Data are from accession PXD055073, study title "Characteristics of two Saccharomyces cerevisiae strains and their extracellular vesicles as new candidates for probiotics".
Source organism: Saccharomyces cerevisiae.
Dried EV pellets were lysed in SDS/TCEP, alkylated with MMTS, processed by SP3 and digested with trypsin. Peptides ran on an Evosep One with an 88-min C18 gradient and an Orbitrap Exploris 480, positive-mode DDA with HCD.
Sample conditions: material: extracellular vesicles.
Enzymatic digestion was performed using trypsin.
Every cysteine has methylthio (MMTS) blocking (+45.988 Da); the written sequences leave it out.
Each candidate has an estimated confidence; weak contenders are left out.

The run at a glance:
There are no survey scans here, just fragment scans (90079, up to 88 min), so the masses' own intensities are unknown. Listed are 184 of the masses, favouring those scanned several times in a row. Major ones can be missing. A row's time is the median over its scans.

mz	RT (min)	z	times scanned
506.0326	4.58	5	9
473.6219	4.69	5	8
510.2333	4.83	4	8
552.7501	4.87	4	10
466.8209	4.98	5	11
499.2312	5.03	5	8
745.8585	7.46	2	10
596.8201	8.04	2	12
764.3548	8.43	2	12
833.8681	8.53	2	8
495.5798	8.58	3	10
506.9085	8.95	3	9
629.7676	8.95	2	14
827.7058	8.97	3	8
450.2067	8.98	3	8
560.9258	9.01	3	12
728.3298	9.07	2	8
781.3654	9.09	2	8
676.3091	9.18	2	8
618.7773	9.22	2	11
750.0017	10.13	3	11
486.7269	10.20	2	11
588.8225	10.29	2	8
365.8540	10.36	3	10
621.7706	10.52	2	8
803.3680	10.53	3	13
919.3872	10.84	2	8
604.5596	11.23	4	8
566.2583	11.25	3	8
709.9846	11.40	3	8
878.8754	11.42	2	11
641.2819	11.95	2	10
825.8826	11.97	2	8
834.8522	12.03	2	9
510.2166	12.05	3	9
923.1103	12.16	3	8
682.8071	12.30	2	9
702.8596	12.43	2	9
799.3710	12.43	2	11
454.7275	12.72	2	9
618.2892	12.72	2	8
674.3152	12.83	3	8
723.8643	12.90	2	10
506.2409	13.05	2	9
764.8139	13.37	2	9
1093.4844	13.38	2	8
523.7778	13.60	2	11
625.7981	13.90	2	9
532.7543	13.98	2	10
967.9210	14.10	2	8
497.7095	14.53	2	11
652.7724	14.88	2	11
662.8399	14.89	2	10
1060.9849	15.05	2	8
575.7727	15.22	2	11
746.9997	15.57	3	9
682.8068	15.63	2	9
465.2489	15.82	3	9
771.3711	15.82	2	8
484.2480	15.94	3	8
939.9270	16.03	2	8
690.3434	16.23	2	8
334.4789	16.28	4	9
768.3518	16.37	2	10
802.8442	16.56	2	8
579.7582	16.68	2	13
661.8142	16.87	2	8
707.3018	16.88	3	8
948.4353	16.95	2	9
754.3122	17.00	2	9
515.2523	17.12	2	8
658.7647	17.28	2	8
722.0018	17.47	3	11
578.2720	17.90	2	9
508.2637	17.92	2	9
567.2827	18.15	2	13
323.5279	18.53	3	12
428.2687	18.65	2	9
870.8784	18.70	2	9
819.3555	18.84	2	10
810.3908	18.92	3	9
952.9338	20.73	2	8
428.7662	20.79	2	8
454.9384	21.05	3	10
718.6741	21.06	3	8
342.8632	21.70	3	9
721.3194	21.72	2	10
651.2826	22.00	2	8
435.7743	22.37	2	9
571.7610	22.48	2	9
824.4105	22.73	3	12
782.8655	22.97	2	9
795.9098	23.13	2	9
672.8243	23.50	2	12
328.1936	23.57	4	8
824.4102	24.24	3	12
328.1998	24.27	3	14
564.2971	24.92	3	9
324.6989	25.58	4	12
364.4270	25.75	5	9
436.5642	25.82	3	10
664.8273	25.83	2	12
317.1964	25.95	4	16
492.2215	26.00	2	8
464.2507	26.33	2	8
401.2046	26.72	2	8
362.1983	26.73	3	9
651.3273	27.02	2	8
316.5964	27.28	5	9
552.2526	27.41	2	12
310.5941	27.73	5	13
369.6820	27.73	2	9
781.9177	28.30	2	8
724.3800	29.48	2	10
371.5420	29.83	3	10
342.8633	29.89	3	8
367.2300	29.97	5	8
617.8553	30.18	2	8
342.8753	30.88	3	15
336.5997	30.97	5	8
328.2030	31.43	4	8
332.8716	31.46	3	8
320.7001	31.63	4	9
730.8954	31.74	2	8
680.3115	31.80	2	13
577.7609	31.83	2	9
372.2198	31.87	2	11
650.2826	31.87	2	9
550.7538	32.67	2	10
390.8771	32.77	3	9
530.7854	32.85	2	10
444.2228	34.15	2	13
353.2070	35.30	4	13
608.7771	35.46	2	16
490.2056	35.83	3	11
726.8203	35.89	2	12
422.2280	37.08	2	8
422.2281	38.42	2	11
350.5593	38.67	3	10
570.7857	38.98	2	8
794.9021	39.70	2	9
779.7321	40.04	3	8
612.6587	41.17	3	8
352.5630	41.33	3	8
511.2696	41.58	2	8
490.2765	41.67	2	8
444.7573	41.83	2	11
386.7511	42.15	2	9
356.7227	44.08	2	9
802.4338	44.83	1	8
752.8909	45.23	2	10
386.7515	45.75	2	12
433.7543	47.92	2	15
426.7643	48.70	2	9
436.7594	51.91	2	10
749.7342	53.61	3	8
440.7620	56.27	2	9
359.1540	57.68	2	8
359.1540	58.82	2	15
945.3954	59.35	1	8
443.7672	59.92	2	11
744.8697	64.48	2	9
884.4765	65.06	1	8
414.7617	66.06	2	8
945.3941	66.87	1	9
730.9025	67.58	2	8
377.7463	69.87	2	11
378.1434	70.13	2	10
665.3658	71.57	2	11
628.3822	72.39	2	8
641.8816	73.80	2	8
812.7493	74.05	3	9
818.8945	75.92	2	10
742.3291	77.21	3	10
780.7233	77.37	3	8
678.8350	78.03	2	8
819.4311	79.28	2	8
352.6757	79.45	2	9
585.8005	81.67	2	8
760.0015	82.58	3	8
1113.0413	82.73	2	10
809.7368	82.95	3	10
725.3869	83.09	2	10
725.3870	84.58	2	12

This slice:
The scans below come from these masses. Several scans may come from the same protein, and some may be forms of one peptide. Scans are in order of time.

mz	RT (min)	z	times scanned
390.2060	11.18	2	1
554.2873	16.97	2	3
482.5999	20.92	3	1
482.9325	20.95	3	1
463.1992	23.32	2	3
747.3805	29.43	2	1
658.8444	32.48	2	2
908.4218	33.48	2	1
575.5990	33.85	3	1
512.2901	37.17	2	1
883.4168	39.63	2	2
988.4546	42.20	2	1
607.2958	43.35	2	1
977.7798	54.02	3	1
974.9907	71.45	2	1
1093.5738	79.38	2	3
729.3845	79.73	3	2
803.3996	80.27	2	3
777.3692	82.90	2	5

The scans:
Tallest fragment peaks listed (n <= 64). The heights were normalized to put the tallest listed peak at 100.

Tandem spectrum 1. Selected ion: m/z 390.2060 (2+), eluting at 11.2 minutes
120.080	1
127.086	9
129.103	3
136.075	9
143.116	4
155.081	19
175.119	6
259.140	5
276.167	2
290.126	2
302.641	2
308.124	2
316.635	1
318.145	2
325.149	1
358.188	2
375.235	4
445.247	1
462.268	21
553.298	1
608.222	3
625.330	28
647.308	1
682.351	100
Annotated peaks: y(1) 175.119 | y(2) 276.167 | y(3) 375.235 | y(4) 462.268 | y(5) 625.330 | y(6) 682.351 | b(2) 155.081 | b(3) 318.145 | y(2)-NH3 259.140 | a(2) 127.086 | GYS internal 308.124 | Imm-Y 136.075
Best match: PGYSVTR, probability 99%

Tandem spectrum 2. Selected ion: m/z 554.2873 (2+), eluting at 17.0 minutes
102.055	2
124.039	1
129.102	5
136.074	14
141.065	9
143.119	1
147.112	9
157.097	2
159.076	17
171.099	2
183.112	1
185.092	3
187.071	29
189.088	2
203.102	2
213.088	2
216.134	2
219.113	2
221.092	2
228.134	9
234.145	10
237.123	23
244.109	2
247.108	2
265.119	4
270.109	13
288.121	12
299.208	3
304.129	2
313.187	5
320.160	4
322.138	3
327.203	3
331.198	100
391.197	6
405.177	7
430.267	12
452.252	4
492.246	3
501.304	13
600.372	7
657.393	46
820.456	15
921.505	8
Annotated peaks: y(1) 147.112 | y(2) 234.145 | y(3) 331.198 | y(4) 430.267 | y(5) 501.304 | y(6) 600.372 | y(7) 657.393 | y(8) 820.456 | y(9) 921.505 | b(2) 187.071 | b(3) 288.121 | y(1)-H2O 129.102 | y(2)-H2O 216.134 | y(3)-H2O 313.187 | y(9)-H2O++ 452.252 | b(3)-H2O 270.109 | a(2) 159.076 | GV internal 157.097 | PS internal 185.092 | YG internal 221.092 | GVA internal 228.134 | TY-CO internal 237.123 | TY-H2O internal 247.108 | TY internal 265.119 | TYG-H2O internal 304.129 | YGV internal 320.160 | TYG internal 322.138 | GVAV internal 327.203 | YGVA internal 391.197 | Imm-E 102.055 | Imm-Y 136.074
Best match: GETYGVAVPSK, probability 99%

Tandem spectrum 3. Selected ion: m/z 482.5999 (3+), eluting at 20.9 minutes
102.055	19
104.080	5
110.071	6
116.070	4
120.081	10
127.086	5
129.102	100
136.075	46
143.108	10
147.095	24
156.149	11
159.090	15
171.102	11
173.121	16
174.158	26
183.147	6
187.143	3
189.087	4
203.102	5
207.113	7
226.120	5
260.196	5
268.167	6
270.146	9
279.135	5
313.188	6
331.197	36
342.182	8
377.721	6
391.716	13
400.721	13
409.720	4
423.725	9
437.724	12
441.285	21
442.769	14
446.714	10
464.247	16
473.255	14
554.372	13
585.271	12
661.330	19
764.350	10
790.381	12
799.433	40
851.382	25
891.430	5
Annotated peaks: y(3) 331.197 | y(6) 661.330 | y(7) 790.381 | y(8) 891.430 | b(4) 441.285 | b(5) 554.372 | y(3)-H2O 313.188 | b(2)-NH3 226.120 | Imm-E 102.055
Best match: KNVVITESGWPSK with an M+1 precursor, probability 90%

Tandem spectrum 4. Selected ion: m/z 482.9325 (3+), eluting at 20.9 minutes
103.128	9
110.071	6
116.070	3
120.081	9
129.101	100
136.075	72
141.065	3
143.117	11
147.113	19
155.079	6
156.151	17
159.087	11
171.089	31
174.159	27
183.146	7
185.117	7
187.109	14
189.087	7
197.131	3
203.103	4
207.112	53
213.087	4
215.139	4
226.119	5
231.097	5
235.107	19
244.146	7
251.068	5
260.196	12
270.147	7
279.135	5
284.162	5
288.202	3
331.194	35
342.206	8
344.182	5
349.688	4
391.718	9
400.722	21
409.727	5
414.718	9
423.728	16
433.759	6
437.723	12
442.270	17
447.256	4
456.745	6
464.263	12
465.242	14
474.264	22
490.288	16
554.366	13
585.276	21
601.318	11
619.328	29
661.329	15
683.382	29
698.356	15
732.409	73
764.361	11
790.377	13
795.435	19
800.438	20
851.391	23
Annotated peaks: y(1) 147.113 | y(3) 331.194 | y(6) 661.329 | y(7) 790.377 | b(5) 554.366 | y(1)-H2O 129.101 | b(2)-NH3 226.119
Best match: KNVVITESGWPSK with an M+2 precursor, probability 70%

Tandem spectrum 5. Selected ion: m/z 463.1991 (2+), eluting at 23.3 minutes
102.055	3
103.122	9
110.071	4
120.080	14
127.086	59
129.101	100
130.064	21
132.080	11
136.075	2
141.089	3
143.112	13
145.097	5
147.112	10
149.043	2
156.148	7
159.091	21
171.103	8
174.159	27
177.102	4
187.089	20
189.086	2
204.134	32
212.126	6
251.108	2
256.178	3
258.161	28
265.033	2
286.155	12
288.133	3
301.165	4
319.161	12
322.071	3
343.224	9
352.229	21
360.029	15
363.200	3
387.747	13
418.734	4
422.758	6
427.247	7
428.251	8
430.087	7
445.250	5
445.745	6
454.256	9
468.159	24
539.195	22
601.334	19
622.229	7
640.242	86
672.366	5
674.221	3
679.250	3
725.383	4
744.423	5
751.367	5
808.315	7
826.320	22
Annotated peaks: y(1) 147.112 | y(2) 204.134 | y(3) 319.161 | y(4) 468.159 | y(5) 539.195 | y(6) 640.242 | y(7) 826.320 | b(2) 286.155 | y(1)-H2O 129.101 | y(6)-H2O 622.229 | y(7)-H2O 808.315 | a(2) 258.161 | Imm-W 159.091
Best match: VWTACDGK, probability 99%

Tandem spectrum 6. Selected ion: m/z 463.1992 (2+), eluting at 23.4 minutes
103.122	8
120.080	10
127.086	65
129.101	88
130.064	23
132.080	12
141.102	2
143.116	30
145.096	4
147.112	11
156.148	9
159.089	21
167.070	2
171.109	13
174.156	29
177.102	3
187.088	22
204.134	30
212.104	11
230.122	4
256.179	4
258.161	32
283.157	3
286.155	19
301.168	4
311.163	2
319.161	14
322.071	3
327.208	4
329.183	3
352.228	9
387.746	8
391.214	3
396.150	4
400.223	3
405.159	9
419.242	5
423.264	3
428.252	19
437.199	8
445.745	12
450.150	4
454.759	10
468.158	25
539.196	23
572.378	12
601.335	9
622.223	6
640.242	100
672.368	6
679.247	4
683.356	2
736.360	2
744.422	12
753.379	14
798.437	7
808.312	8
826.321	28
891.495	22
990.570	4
The same precursor as scan 5 and at about the same time. Shared peaks include scan 5's b(2), y(1), y(2), y(3), y(4), y(5), y(6) and y(7).
Annotated peaks: y(1) 147.112 | y(2) 204.134 | y(3) 319.161 | y(4) 468.158 | y(5) 539.196 | y(6) 640.242 | y(7) 826.321 | b(2) 286.155 | y(1)-H2O 129.101 | y(4)-H2O 450.150 | y(7)-H2O 808.312 | a(2) 258.161 | Imm-W 159.089
Best match: VWTACDGK, probability 99%

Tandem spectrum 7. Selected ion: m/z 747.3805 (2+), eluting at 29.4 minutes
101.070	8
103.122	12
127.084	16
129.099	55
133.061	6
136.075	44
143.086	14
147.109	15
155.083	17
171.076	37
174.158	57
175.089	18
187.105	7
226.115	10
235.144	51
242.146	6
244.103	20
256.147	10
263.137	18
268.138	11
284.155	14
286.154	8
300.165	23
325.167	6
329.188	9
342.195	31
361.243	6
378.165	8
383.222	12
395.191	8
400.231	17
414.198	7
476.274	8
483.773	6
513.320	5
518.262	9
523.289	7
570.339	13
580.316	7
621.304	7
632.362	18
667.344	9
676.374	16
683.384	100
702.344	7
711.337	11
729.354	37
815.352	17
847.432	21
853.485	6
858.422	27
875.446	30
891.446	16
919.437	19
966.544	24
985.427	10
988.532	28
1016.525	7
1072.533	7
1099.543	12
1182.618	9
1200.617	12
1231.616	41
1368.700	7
Annotated peaks: y(3) 361.243 | y(4) 476.274 | y(6) 632.362 | y(8) 875.446 | y(9) 988.532 | y(11) 1231.616 | b(2) 263.137 | b(3) 378.165 | y(8)-NH3 858.422 | b(6)-H2O 729.354 | a(2) 235.144 | IQDG internal 414.198 | Imm-Q 101.070 | Imm-Y 136.075
Best match: YVDQIQDGVDTIK, probability 99%

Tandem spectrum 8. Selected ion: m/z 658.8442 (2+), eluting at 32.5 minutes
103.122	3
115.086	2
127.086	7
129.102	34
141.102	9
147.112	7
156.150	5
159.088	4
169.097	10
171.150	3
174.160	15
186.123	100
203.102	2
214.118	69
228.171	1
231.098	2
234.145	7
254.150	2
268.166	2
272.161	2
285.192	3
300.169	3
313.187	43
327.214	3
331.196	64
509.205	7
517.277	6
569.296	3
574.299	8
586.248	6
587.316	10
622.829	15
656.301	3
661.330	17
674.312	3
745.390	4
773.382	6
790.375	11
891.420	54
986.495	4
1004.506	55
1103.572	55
Annotated peaks: y(1) 147.112 | y(2) 234.145 | y(3) 331.196 | y(4) 517.277 | y(5) 574.299 | y(6) 661.330 | y(7) 790.375 | y(8) 891.420 | y(9) 1004.506 | y(10) 1103.572 | b(2) 214.118 | b(3) 313.187 | b(9) 986.495 | y(1)-H2O 129.102 | a(2) 186.123 | a(3) 285.192 | TE-CO internal 203.102 | TE internal 231.098
Best match: NVVITESGWPSK, probability 99%

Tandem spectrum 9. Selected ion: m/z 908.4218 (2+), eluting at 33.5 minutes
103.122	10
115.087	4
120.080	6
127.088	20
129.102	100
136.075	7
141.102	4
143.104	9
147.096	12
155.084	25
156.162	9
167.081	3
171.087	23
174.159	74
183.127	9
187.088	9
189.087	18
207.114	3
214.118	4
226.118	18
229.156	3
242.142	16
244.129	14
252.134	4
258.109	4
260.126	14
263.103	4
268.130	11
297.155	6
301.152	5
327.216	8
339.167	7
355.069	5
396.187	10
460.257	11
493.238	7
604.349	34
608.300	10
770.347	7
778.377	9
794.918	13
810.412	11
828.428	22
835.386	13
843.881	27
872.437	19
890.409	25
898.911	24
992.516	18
Annotated peaks: none made
Best match: no confident match

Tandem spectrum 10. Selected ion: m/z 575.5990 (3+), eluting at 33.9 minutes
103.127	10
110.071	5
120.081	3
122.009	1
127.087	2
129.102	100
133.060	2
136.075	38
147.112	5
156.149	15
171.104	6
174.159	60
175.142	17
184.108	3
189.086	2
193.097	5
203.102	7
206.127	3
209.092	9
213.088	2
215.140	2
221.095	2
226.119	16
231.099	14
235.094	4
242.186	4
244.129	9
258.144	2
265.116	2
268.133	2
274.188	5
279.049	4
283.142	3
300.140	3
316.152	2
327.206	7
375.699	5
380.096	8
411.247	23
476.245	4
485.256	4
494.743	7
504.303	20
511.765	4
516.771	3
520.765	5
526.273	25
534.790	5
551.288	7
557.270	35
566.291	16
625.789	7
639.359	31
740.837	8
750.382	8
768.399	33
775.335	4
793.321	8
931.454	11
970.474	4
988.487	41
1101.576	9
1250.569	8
Annotated peaks: y(2) 274.188 | y(3) 411.247 | y(3)++ 206.127 | y(4) 526.273 | y(5) 639.359 | y(6) 768.399 | y(7) 931.454 | y(8) 988.487 | y(8)++ 494.743 | y(9) 1101.576 | y(9)++ 551.288 | y(10) 1250.569 | y(10)++ 625.789 | y(12)++ 740.837 | b(2) 244.129 | b(7) 793.321 | b(13)++ 775.335 | y(6)-H2O 750.382 | y(6)-H2O++ 375.699 | y(8)-H2O 970.474 | b(2)-H2O 226.119 | GY-CO internal 193.097 | TE-CO internal 203.102 | TE-H2O internal 213.088 | GY internal 221.095 | TE internal 231.099 | EC internal 279.049 | TEC internal 380.096 | Imm-H 110.071 | Imm-Y 136.075
Best match: DKTECLGYELDHVR with an M+1 precursor, probability 98%

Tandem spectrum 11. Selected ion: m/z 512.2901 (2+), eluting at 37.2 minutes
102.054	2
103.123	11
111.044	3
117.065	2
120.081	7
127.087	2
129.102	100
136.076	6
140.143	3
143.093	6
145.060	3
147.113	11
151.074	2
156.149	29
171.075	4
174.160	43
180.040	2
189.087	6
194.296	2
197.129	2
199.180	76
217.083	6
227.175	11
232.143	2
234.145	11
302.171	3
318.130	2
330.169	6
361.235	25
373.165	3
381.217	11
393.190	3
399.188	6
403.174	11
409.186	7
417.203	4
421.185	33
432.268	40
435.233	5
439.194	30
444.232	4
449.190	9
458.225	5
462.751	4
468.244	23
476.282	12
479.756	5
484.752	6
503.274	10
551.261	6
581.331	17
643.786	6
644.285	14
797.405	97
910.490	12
Annotated peaks: y(1) 147.113 | y(2) 234.145 | y(3) 381.217 | y(4) 468.244 | y(5) 581.331 | y(7) 797.405 | y(8) 910.490 | b(2) 227.175 | y(1)-H2O 129.102 | a(2) 199.180 | ISE internal 330.169 | Imm-E 102.054 | Imm-F 120.081
Best match: LISELSFSK, probability 99%

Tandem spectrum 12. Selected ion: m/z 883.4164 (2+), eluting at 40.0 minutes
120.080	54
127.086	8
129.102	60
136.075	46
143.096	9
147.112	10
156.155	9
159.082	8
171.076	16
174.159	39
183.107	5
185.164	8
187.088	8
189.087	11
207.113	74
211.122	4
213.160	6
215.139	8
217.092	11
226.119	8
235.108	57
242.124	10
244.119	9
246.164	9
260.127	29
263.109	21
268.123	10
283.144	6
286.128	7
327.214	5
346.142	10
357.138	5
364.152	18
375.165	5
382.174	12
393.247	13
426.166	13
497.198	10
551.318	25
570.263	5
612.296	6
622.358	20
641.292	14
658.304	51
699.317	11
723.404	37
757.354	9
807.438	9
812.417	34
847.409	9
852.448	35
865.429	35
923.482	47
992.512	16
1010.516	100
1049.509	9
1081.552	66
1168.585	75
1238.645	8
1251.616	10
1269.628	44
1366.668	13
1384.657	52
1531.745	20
Annotated peaks: y(1) 147.112 | y(3) 393.247 | y(5) 551.318 | y(6) 622.358 | y(7) 723.404 | y(8) 852.448 | y(9) 923.482 | y(10) 1010.516 | y(11) 1081.552 | y(12) 1168.585 | y(13) 1269.628 | y(14) 1384.657 | b(2) 235.108 | b(3) 382.174 | b(4) 497.198 | y(1)-H2O 129.102 | y(10)-H2O 992.512 | y(13)-H2O 1251.616 | y(15)-H2O++ 757.354 | a(2) 207.113 | TS-H2O internal 171.076 | TS internal 189.087 | FDT-H2O internal 346.142 | FDT internal 364.152 | YFD internal 426.166 | Imm-F 120.080 | Imm-Y 136.075
Best match: AYFDTSASAETAGTFVK, probability 99%

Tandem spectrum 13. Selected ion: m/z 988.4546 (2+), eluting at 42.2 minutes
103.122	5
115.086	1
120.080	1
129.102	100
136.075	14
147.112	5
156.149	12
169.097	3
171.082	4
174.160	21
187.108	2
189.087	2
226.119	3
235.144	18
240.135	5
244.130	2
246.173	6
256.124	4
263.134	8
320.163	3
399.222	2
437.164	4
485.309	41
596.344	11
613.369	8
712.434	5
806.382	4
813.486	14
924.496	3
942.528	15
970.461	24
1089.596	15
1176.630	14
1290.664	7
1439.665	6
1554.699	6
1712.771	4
Annotated peaks: y(1) 147.112 | y(5) 485.309 | y(6) 613.369 | y(7) 712.434 | y(8) 813.486 | y(9) 942.528 | y(10) 1089.596 | y(11) 1176.630 | y(12) 1290.664 | y(13) 1439.665 | y(14) 1554.699 | y(16) 1712.771 | b(3) 320.163 | y(1)-H2O 129.102 | y(6)-NH3 596.344 | a(2) 235.144 | PA internal 169.097 | QP internal 226.119 | PAA internal 240.135 | Imm-F 120.080 | Imm-Y 136.075
Best match: VYGTDCNSFETVQPAAVK with an M+1 precursor, probability 99%

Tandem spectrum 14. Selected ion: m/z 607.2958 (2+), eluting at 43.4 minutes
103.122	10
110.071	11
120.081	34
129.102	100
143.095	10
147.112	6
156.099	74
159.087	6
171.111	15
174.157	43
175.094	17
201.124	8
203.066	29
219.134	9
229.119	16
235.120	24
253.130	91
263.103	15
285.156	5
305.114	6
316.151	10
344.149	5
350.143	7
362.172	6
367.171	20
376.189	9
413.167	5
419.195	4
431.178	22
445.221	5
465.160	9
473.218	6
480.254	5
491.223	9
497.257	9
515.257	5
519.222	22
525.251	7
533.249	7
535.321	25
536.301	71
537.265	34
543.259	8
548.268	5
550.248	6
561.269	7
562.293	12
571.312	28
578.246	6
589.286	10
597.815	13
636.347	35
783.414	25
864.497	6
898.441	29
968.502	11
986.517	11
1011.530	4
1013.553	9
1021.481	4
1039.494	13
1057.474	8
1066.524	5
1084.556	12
Annotated peaks: y(2) 253.130 | y(3) 367.171 | y(4) 480.254 | y(6) 636.347 | y(7) 783.414 | y(8) 898.441 | y(9) 1011.530 | b(2) 203.066 | b(3) 316.151 | b(4) 431.178 | b(5) 578.246 | y(2)-H2O 235.120 | y(3)-NH3 350.143 | y(9)-H2O++ 497.257 | b(4)-H2O 413.167 | a(5) 550.248 | GIN internal 285.156 | DFV internal 362.172 | IDF internal 376.189 | DFVG internal 419.195 | Imm-H 110.071 | Imm-F 120.081
Best match: SDIDFVGINPH, probability 99%

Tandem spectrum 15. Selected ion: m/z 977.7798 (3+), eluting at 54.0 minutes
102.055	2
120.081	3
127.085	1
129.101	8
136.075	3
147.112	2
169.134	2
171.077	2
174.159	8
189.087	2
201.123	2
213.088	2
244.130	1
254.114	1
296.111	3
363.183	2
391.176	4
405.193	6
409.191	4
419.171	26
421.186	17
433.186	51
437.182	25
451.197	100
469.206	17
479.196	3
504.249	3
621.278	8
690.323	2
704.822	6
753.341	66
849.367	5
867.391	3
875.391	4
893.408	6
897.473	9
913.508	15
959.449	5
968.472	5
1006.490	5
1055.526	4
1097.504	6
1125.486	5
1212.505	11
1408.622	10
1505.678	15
Annotated peaks: y(1) 147.112 | y(2) 296.111 | y(3) 409.191 | y(7) 849.367 | y(9) 1125.486 | y(10) 1212.505 | y(12) 1408.622 | y(12)++ 704.822 | y(13) 1505.678 | y(13)++ 753.341 | y(24)+++ 867.391 | b(2) 201.123 | b(6) 621.278 | b(9) 893.408 | b(10) 1006.490 | y(1)-H2O 129.101 | b(7)-H2O 690.323 | b(9)-H2O 875.391 | Imm-E 102.055 | Imm-F 120.081 | Imm-Y 136.075
Best match: LSEAGYSGQITTSEPPVSFENNPDLCK with an M+2 precursor, probability 90%

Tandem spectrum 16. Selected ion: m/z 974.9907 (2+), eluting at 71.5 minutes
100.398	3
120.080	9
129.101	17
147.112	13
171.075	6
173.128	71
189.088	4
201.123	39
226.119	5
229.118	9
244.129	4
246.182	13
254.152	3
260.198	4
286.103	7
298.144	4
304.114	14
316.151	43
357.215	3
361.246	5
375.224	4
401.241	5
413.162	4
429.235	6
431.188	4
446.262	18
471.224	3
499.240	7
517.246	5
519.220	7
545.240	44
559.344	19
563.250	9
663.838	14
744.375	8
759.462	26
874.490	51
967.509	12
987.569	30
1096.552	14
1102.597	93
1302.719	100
Annotated peaks: y(1) 147.112 | y(2) 246.182 | y(3) 375.224 | y(4) 446.262 | y(5) 559.344 | y(7) 759.462 | y(8) 874.490 | y(9) 987.569 | y(10) 1102.597 | y(1)-H2O 129.101 | y(3)-H2O 357.215 | y(4)-NH3 429.235 | LDS internal 316.151
Best match: M(+15.99)DNSRNLDLDSIIAEVK, probability 99%

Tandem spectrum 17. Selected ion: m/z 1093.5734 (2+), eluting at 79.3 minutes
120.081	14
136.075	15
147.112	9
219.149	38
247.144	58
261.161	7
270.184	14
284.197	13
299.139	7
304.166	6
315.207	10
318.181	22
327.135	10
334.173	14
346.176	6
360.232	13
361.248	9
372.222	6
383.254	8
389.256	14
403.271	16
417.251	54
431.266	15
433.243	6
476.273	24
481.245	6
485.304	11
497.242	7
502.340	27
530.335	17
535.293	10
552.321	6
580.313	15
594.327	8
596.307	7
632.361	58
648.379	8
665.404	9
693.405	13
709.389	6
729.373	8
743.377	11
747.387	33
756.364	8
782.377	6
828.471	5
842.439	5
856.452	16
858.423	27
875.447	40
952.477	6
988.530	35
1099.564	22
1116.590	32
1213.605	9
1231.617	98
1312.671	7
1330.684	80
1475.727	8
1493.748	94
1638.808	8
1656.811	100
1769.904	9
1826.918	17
Relative to scan 7, the neutral mass is about 692.39 Da heavier. The peaks in common include that scan's y(3), y(4), y(6), y(8), y(9) and y(11).
Annotated peaks: y(1) 147.112 | y(3) 361.248 | y(4) 476.273 | y(6) 632.361 | y(7) 747.387 | y(8) 875.447 | y(9) 988.530 | y(10) 1116.590 | y(11) 1231.617 | y(12) 1330.684 | y(13) 1493.748 | y(14) 1656.811 | y(15) 1769.904 | y(16) 1826.918 | b(2) 247.144 | b(3) 360.232 | b(4) 417.251 | b(5) 530.335 | b(6) 693.405 | b(7) 856.452 | y(7)-H2O 729.373 | y(8)-NH3 858.423 | y(10)-NH3 1099.564 | y(11)-H2O 1213.605 | y(12)-H2O 1312.671 | y(13)-H2O 1475.727 | y(14)-H2O 1638.808 | a(2) 219.149 | a(4) 389.256 | a(5) 502.340 | a(6) 665.404 | a(7) 828.471 | FL internal 261.161 | LGI internal 284.197 | YY-CO internal 299.139 | FLG internal 318.181 | YY internal 327.135 | FLGI internal 431.266 | GIYY internal 497.242 | Imm-F 120.081 | Imm-Y 136.075
Best match: VFLGIYYVDQIQDGVDTIK, probability 99%

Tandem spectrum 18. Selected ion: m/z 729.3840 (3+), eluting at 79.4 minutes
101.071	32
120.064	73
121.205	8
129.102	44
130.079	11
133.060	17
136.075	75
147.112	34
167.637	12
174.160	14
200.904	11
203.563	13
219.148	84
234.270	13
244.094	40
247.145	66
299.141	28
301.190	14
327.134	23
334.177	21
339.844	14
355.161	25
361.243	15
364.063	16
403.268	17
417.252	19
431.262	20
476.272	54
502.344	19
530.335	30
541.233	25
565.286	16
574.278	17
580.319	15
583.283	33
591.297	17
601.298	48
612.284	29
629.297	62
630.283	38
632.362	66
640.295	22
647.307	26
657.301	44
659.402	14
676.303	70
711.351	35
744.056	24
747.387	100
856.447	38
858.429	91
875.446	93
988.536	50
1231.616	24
Same neutral mass as scan 17, in a different charge state and at about the same time. Recurring here: scan 17's y(1), y(3), y(4), y(6), y(7), y(8), y(9) and y(11).
Annotated peaks: y(1) 147.112 | y(3) 361.243 | y(4) 476.272 | y(6) 632.362 | y(7) 747.387 | y(8) 875.446 | y(9) 988.536 | y(11) 1231.616 | b(2) 247.145 | b(4) 417.252 | b(5) 530.335 | b(7) 856.447 | y(1)-H2O 129.102 | y(8)-NH3 858.429 | a(2) 219.148 | DQ internal 244.094 | YY-CO internal 299.141 | YY internal 327.134 | GIY internal 334.177 | YYVD internal 541.233 | Imm-Q 101.071 | Imm-Y 136.075
Best match: VFLGIYYVDQIQDGVDTIK, probability 99%

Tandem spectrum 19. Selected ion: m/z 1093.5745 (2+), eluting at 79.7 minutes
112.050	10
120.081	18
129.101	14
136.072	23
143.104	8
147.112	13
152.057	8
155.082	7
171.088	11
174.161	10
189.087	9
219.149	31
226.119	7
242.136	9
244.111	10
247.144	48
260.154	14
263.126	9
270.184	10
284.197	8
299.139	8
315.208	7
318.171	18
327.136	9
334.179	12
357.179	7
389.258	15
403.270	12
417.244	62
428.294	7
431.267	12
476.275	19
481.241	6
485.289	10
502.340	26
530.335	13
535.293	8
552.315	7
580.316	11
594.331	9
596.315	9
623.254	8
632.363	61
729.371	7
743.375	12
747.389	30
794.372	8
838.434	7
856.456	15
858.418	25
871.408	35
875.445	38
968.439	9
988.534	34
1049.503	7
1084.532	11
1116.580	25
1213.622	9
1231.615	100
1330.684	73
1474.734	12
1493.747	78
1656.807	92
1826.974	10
The same precursor as scan 17 and at about the same time. The peaks in common include scan 17's y(7), y(8), y(9), y(10), y(11), y(12), y(13) and y(14).
Annotated peaks: y(1) 147.112 | y(4) 476.275 | y(6) 632.363 | y(7) 747.389 | y(8) 875.445 | y(9) 988.534 | y(10) 1116.580 | y(11) 1231.615 | y(12) 1330.684 | y(13) 1493.747 | y(14) 1656.807 | b(2) 247.144 | b(4) 417.244 | b(5) 530.335 | b(7) 856.456 | y(1)-H2O 129.101 | y(7)-H2O 729.371 | y(8)-NH3 858.418 | y(11)-H2O 1213.622 | b(7)-H2O 838.434 | a(2) 219.149 | a(4) 389.258 | a(5) 502.340 | LGI internal 284.197 | YY-CO internal 299.139 | YY internal 327.136 | GIY internal 334.179 | DQI internal 357.179 | FLGI internal 431.267 | Imm-F 120.081
Best match: VFLGIYYVDQIQDGVDTIK, probability 99%

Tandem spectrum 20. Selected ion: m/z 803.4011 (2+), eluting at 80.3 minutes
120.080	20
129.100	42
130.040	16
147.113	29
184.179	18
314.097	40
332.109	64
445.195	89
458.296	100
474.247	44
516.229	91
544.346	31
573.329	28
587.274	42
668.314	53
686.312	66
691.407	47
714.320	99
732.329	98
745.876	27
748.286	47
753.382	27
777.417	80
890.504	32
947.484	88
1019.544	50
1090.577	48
Annotated peaks: y(1) 147.113 | y(4) 458.296 | y(5) 573.329 | y(7) 777.417 | y(8) 890.504 | y(9) 1019.544 | y(10) 1090.577 | b(3) 332.109 | b(4) 445.195 | b(5) 516.229 | b(6) 587.274 | b(3)-H2O 314.097 | Imm-F 120.080
Best match: (+42.01)-SSDLAAELGFDPTLK, probability 99%

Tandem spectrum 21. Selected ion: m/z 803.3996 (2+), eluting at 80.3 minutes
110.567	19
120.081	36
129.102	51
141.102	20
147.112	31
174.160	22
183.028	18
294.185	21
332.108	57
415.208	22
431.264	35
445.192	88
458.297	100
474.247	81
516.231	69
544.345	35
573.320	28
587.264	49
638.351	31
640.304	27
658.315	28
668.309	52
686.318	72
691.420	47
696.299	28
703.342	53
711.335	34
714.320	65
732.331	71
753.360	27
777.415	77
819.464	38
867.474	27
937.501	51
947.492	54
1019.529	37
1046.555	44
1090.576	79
Same precursor as scan 20 and at about the same time. Recurring here: scan 20's b(5), b(6), y(1), y(4), y(5), y(7), y(9) and y(10).
Annotated peaks: y(1) 147.112 | y(4) 458.297 | y(5) 573.320 | y(7) 777.415 | y(9) 1019.529 | y(10) 1090.576 | b(3) 332.108 | b(4) 445.192 | b(5) 516.231 | b(6) 587.264 | y(1)-H2O 129.102 | Imm-F 120.081
Best match: (+42.01)-SSDLAAELGFDPTLK, probability 90%

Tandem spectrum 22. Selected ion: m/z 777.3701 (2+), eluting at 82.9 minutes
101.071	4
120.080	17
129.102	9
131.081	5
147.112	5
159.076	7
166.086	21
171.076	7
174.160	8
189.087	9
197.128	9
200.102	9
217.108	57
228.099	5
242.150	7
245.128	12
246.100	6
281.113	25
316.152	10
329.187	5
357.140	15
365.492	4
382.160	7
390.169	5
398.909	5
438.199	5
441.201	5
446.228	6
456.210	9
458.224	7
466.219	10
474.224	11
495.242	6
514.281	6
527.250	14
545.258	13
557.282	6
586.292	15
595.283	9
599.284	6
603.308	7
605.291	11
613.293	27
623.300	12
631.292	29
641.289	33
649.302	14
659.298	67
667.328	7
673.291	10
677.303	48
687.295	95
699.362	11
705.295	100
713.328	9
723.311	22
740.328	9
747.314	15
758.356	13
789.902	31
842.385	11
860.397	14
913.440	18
Annotated peaks: y(1) 166.086 | y(2) 281.113 | y(3) 382.160 | y(4) 495.242 | y(5) 623.300 | b(2) 159.076 | b(5) 474.224 | b(6) 545.258 | b(8) 747.314 | b(9) 860.397 | y(5)-H2O 605.291 | y(6)-NH3 677.303 | b(3)-H2O 228.099 | b(4)-H2O 357.140 | b(5)-H2O 456.210 | b(6)-H2O 527.250 | b(9)-H2O 842.385 | a(2) 131.081 | SEV internal 316.152 | QLTD internal 458.224 | Imm-Q 101.071 | Imm-F 120.080
Best match: SASEVASDLAQLTDF, probability 99%

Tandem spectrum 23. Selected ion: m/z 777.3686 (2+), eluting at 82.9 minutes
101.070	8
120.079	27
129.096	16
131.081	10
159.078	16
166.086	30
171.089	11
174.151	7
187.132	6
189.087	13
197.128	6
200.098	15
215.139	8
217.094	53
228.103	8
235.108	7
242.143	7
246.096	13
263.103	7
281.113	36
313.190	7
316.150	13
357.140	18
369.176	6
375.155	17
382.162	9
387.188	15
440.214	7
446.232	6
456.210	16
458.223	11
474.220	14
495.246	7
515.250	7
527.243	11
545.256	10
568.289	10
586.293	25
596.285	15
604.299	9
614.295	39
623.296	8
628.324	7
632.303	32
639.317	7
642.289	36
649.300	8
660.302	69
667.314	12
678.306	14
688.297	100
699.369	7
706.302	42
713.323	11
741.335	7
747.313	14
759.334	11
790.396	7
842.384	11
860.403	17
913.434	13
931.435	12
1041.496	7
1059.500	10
The same precursor as scan 22 and at about the same time. The peaks in common include scan 22's b(6), b(8), b(9), y(1), y(2), y(3), y(4) and y(5).
Annotated peaks: y(1) 166.086 | y(2) 281.113 | y(3) 382.162 | y(4) 495.246 | y(5) 623.296 | b(2) 159.078 | b(4) 375.155 | b(5) 474.220 | b(6) 545.256 | b(8) 747.313 | b(9) 860.403 | b(10) 931.435 | b(11) 1059.500 | y(2)-H2O 263.103 | y(7)-NH3 790.396 | b(4)-H2O 357.140 | b(5)-H2O 456.210 | b(6)-H2O 527.243 | b(9)-H2O 842.384 | b(10)-H2O 913.434 | b(11)-H2O 1041.496 | a(2) 131.081 | LAQ internal 313.190 | SEV internal 316.150 | ASEV internal 387.188 | QLTD internal 458.223 | Imm-Q 101.070 | Imm-F 120.079
Best match: SASEVASDLAQLTDF, probability 99%

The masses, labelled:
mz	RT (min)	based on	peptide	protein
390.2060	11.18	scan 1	PGYSVTR	-
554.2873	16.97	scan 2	GETYGVAVPSK	SCW4
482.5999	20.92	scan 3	KNVVITESGWPSK with an M+1 precursor	SCW4
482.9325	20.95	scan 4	KNVVITESGWPSK with an M+2 precursor (uncertain)	SCW4, if the peptide is right
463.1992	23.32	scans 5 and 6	VWTACDGK	SCW4
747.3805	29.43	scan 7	YVDQIQDGVDTIK	SCW4 (or a close relative)
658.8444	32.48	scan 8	NVVITESGWPSK	SCW4
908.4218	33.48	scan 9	no label	-
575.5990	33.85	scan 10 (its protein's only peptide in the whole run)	DKTECLGYELDHVR with an M+1 precursor	KHR1 (rests on one peptide)
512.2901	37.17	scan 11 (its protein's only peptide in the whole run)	LISELSFSK	KHR1 (rests on one peptide)
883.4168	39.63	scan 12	AYFDTSASAETAGTFVK	SCW11
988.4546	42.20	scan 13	VYGTDCNSFETVQPAAVK with an M+1 precursor	SCW11
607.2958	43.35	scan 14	SDIDFVGINPH	SCW11
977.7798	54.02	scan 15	LSEAGYSGQITTSEPPVSFENNPDLCK with an M+2 precursor	SCW11
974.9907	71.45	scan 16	M(+15.99)DNSRNLDLDSIIAEVK	KRT2 of Homo sapiens (or a close relative), a contaminant
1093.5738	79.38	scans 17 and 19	VFLGIYYVDQIQDGVDTIK	SCW4 (or a close relative)
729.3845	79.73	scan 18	VFLGIYYVDQIQDGVDTIK	SCW4 (or a close relative)
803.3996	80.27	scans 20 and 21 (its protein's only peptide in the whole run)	(+42.01)-SSDLAAELGFDPTLK	SUI3 (rests on one peptide)
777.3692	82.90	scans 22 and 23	SASEVASDLAQLTDF	SCW4

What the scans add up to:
- Scans 2, 3, 5, 6, 7, 8, 17, 18, 19, 22 and 23: 7 peptides of Probable family 17 glucosidase SCW4 (SCW4, P53334). These scans cover residues 149-163, 189-207 and 309-340 of its 386 residues. 2 of the peptides could also come from a close relative. Scan 4 may belong here too.
- Scans 10 and 11: 2 peptides of Killer toxin (KHR1, A6ZVN9). These scans cover residues 185-198 and 263-271 of its 296 residues.
- Scans 12, 13, 14 and 15: 4 peptides of Probable family 17 glucosidase SCW11 (SCW11, P53189). These scans cover residues 318-335, 404-430 and 432-459 of its 542 residues.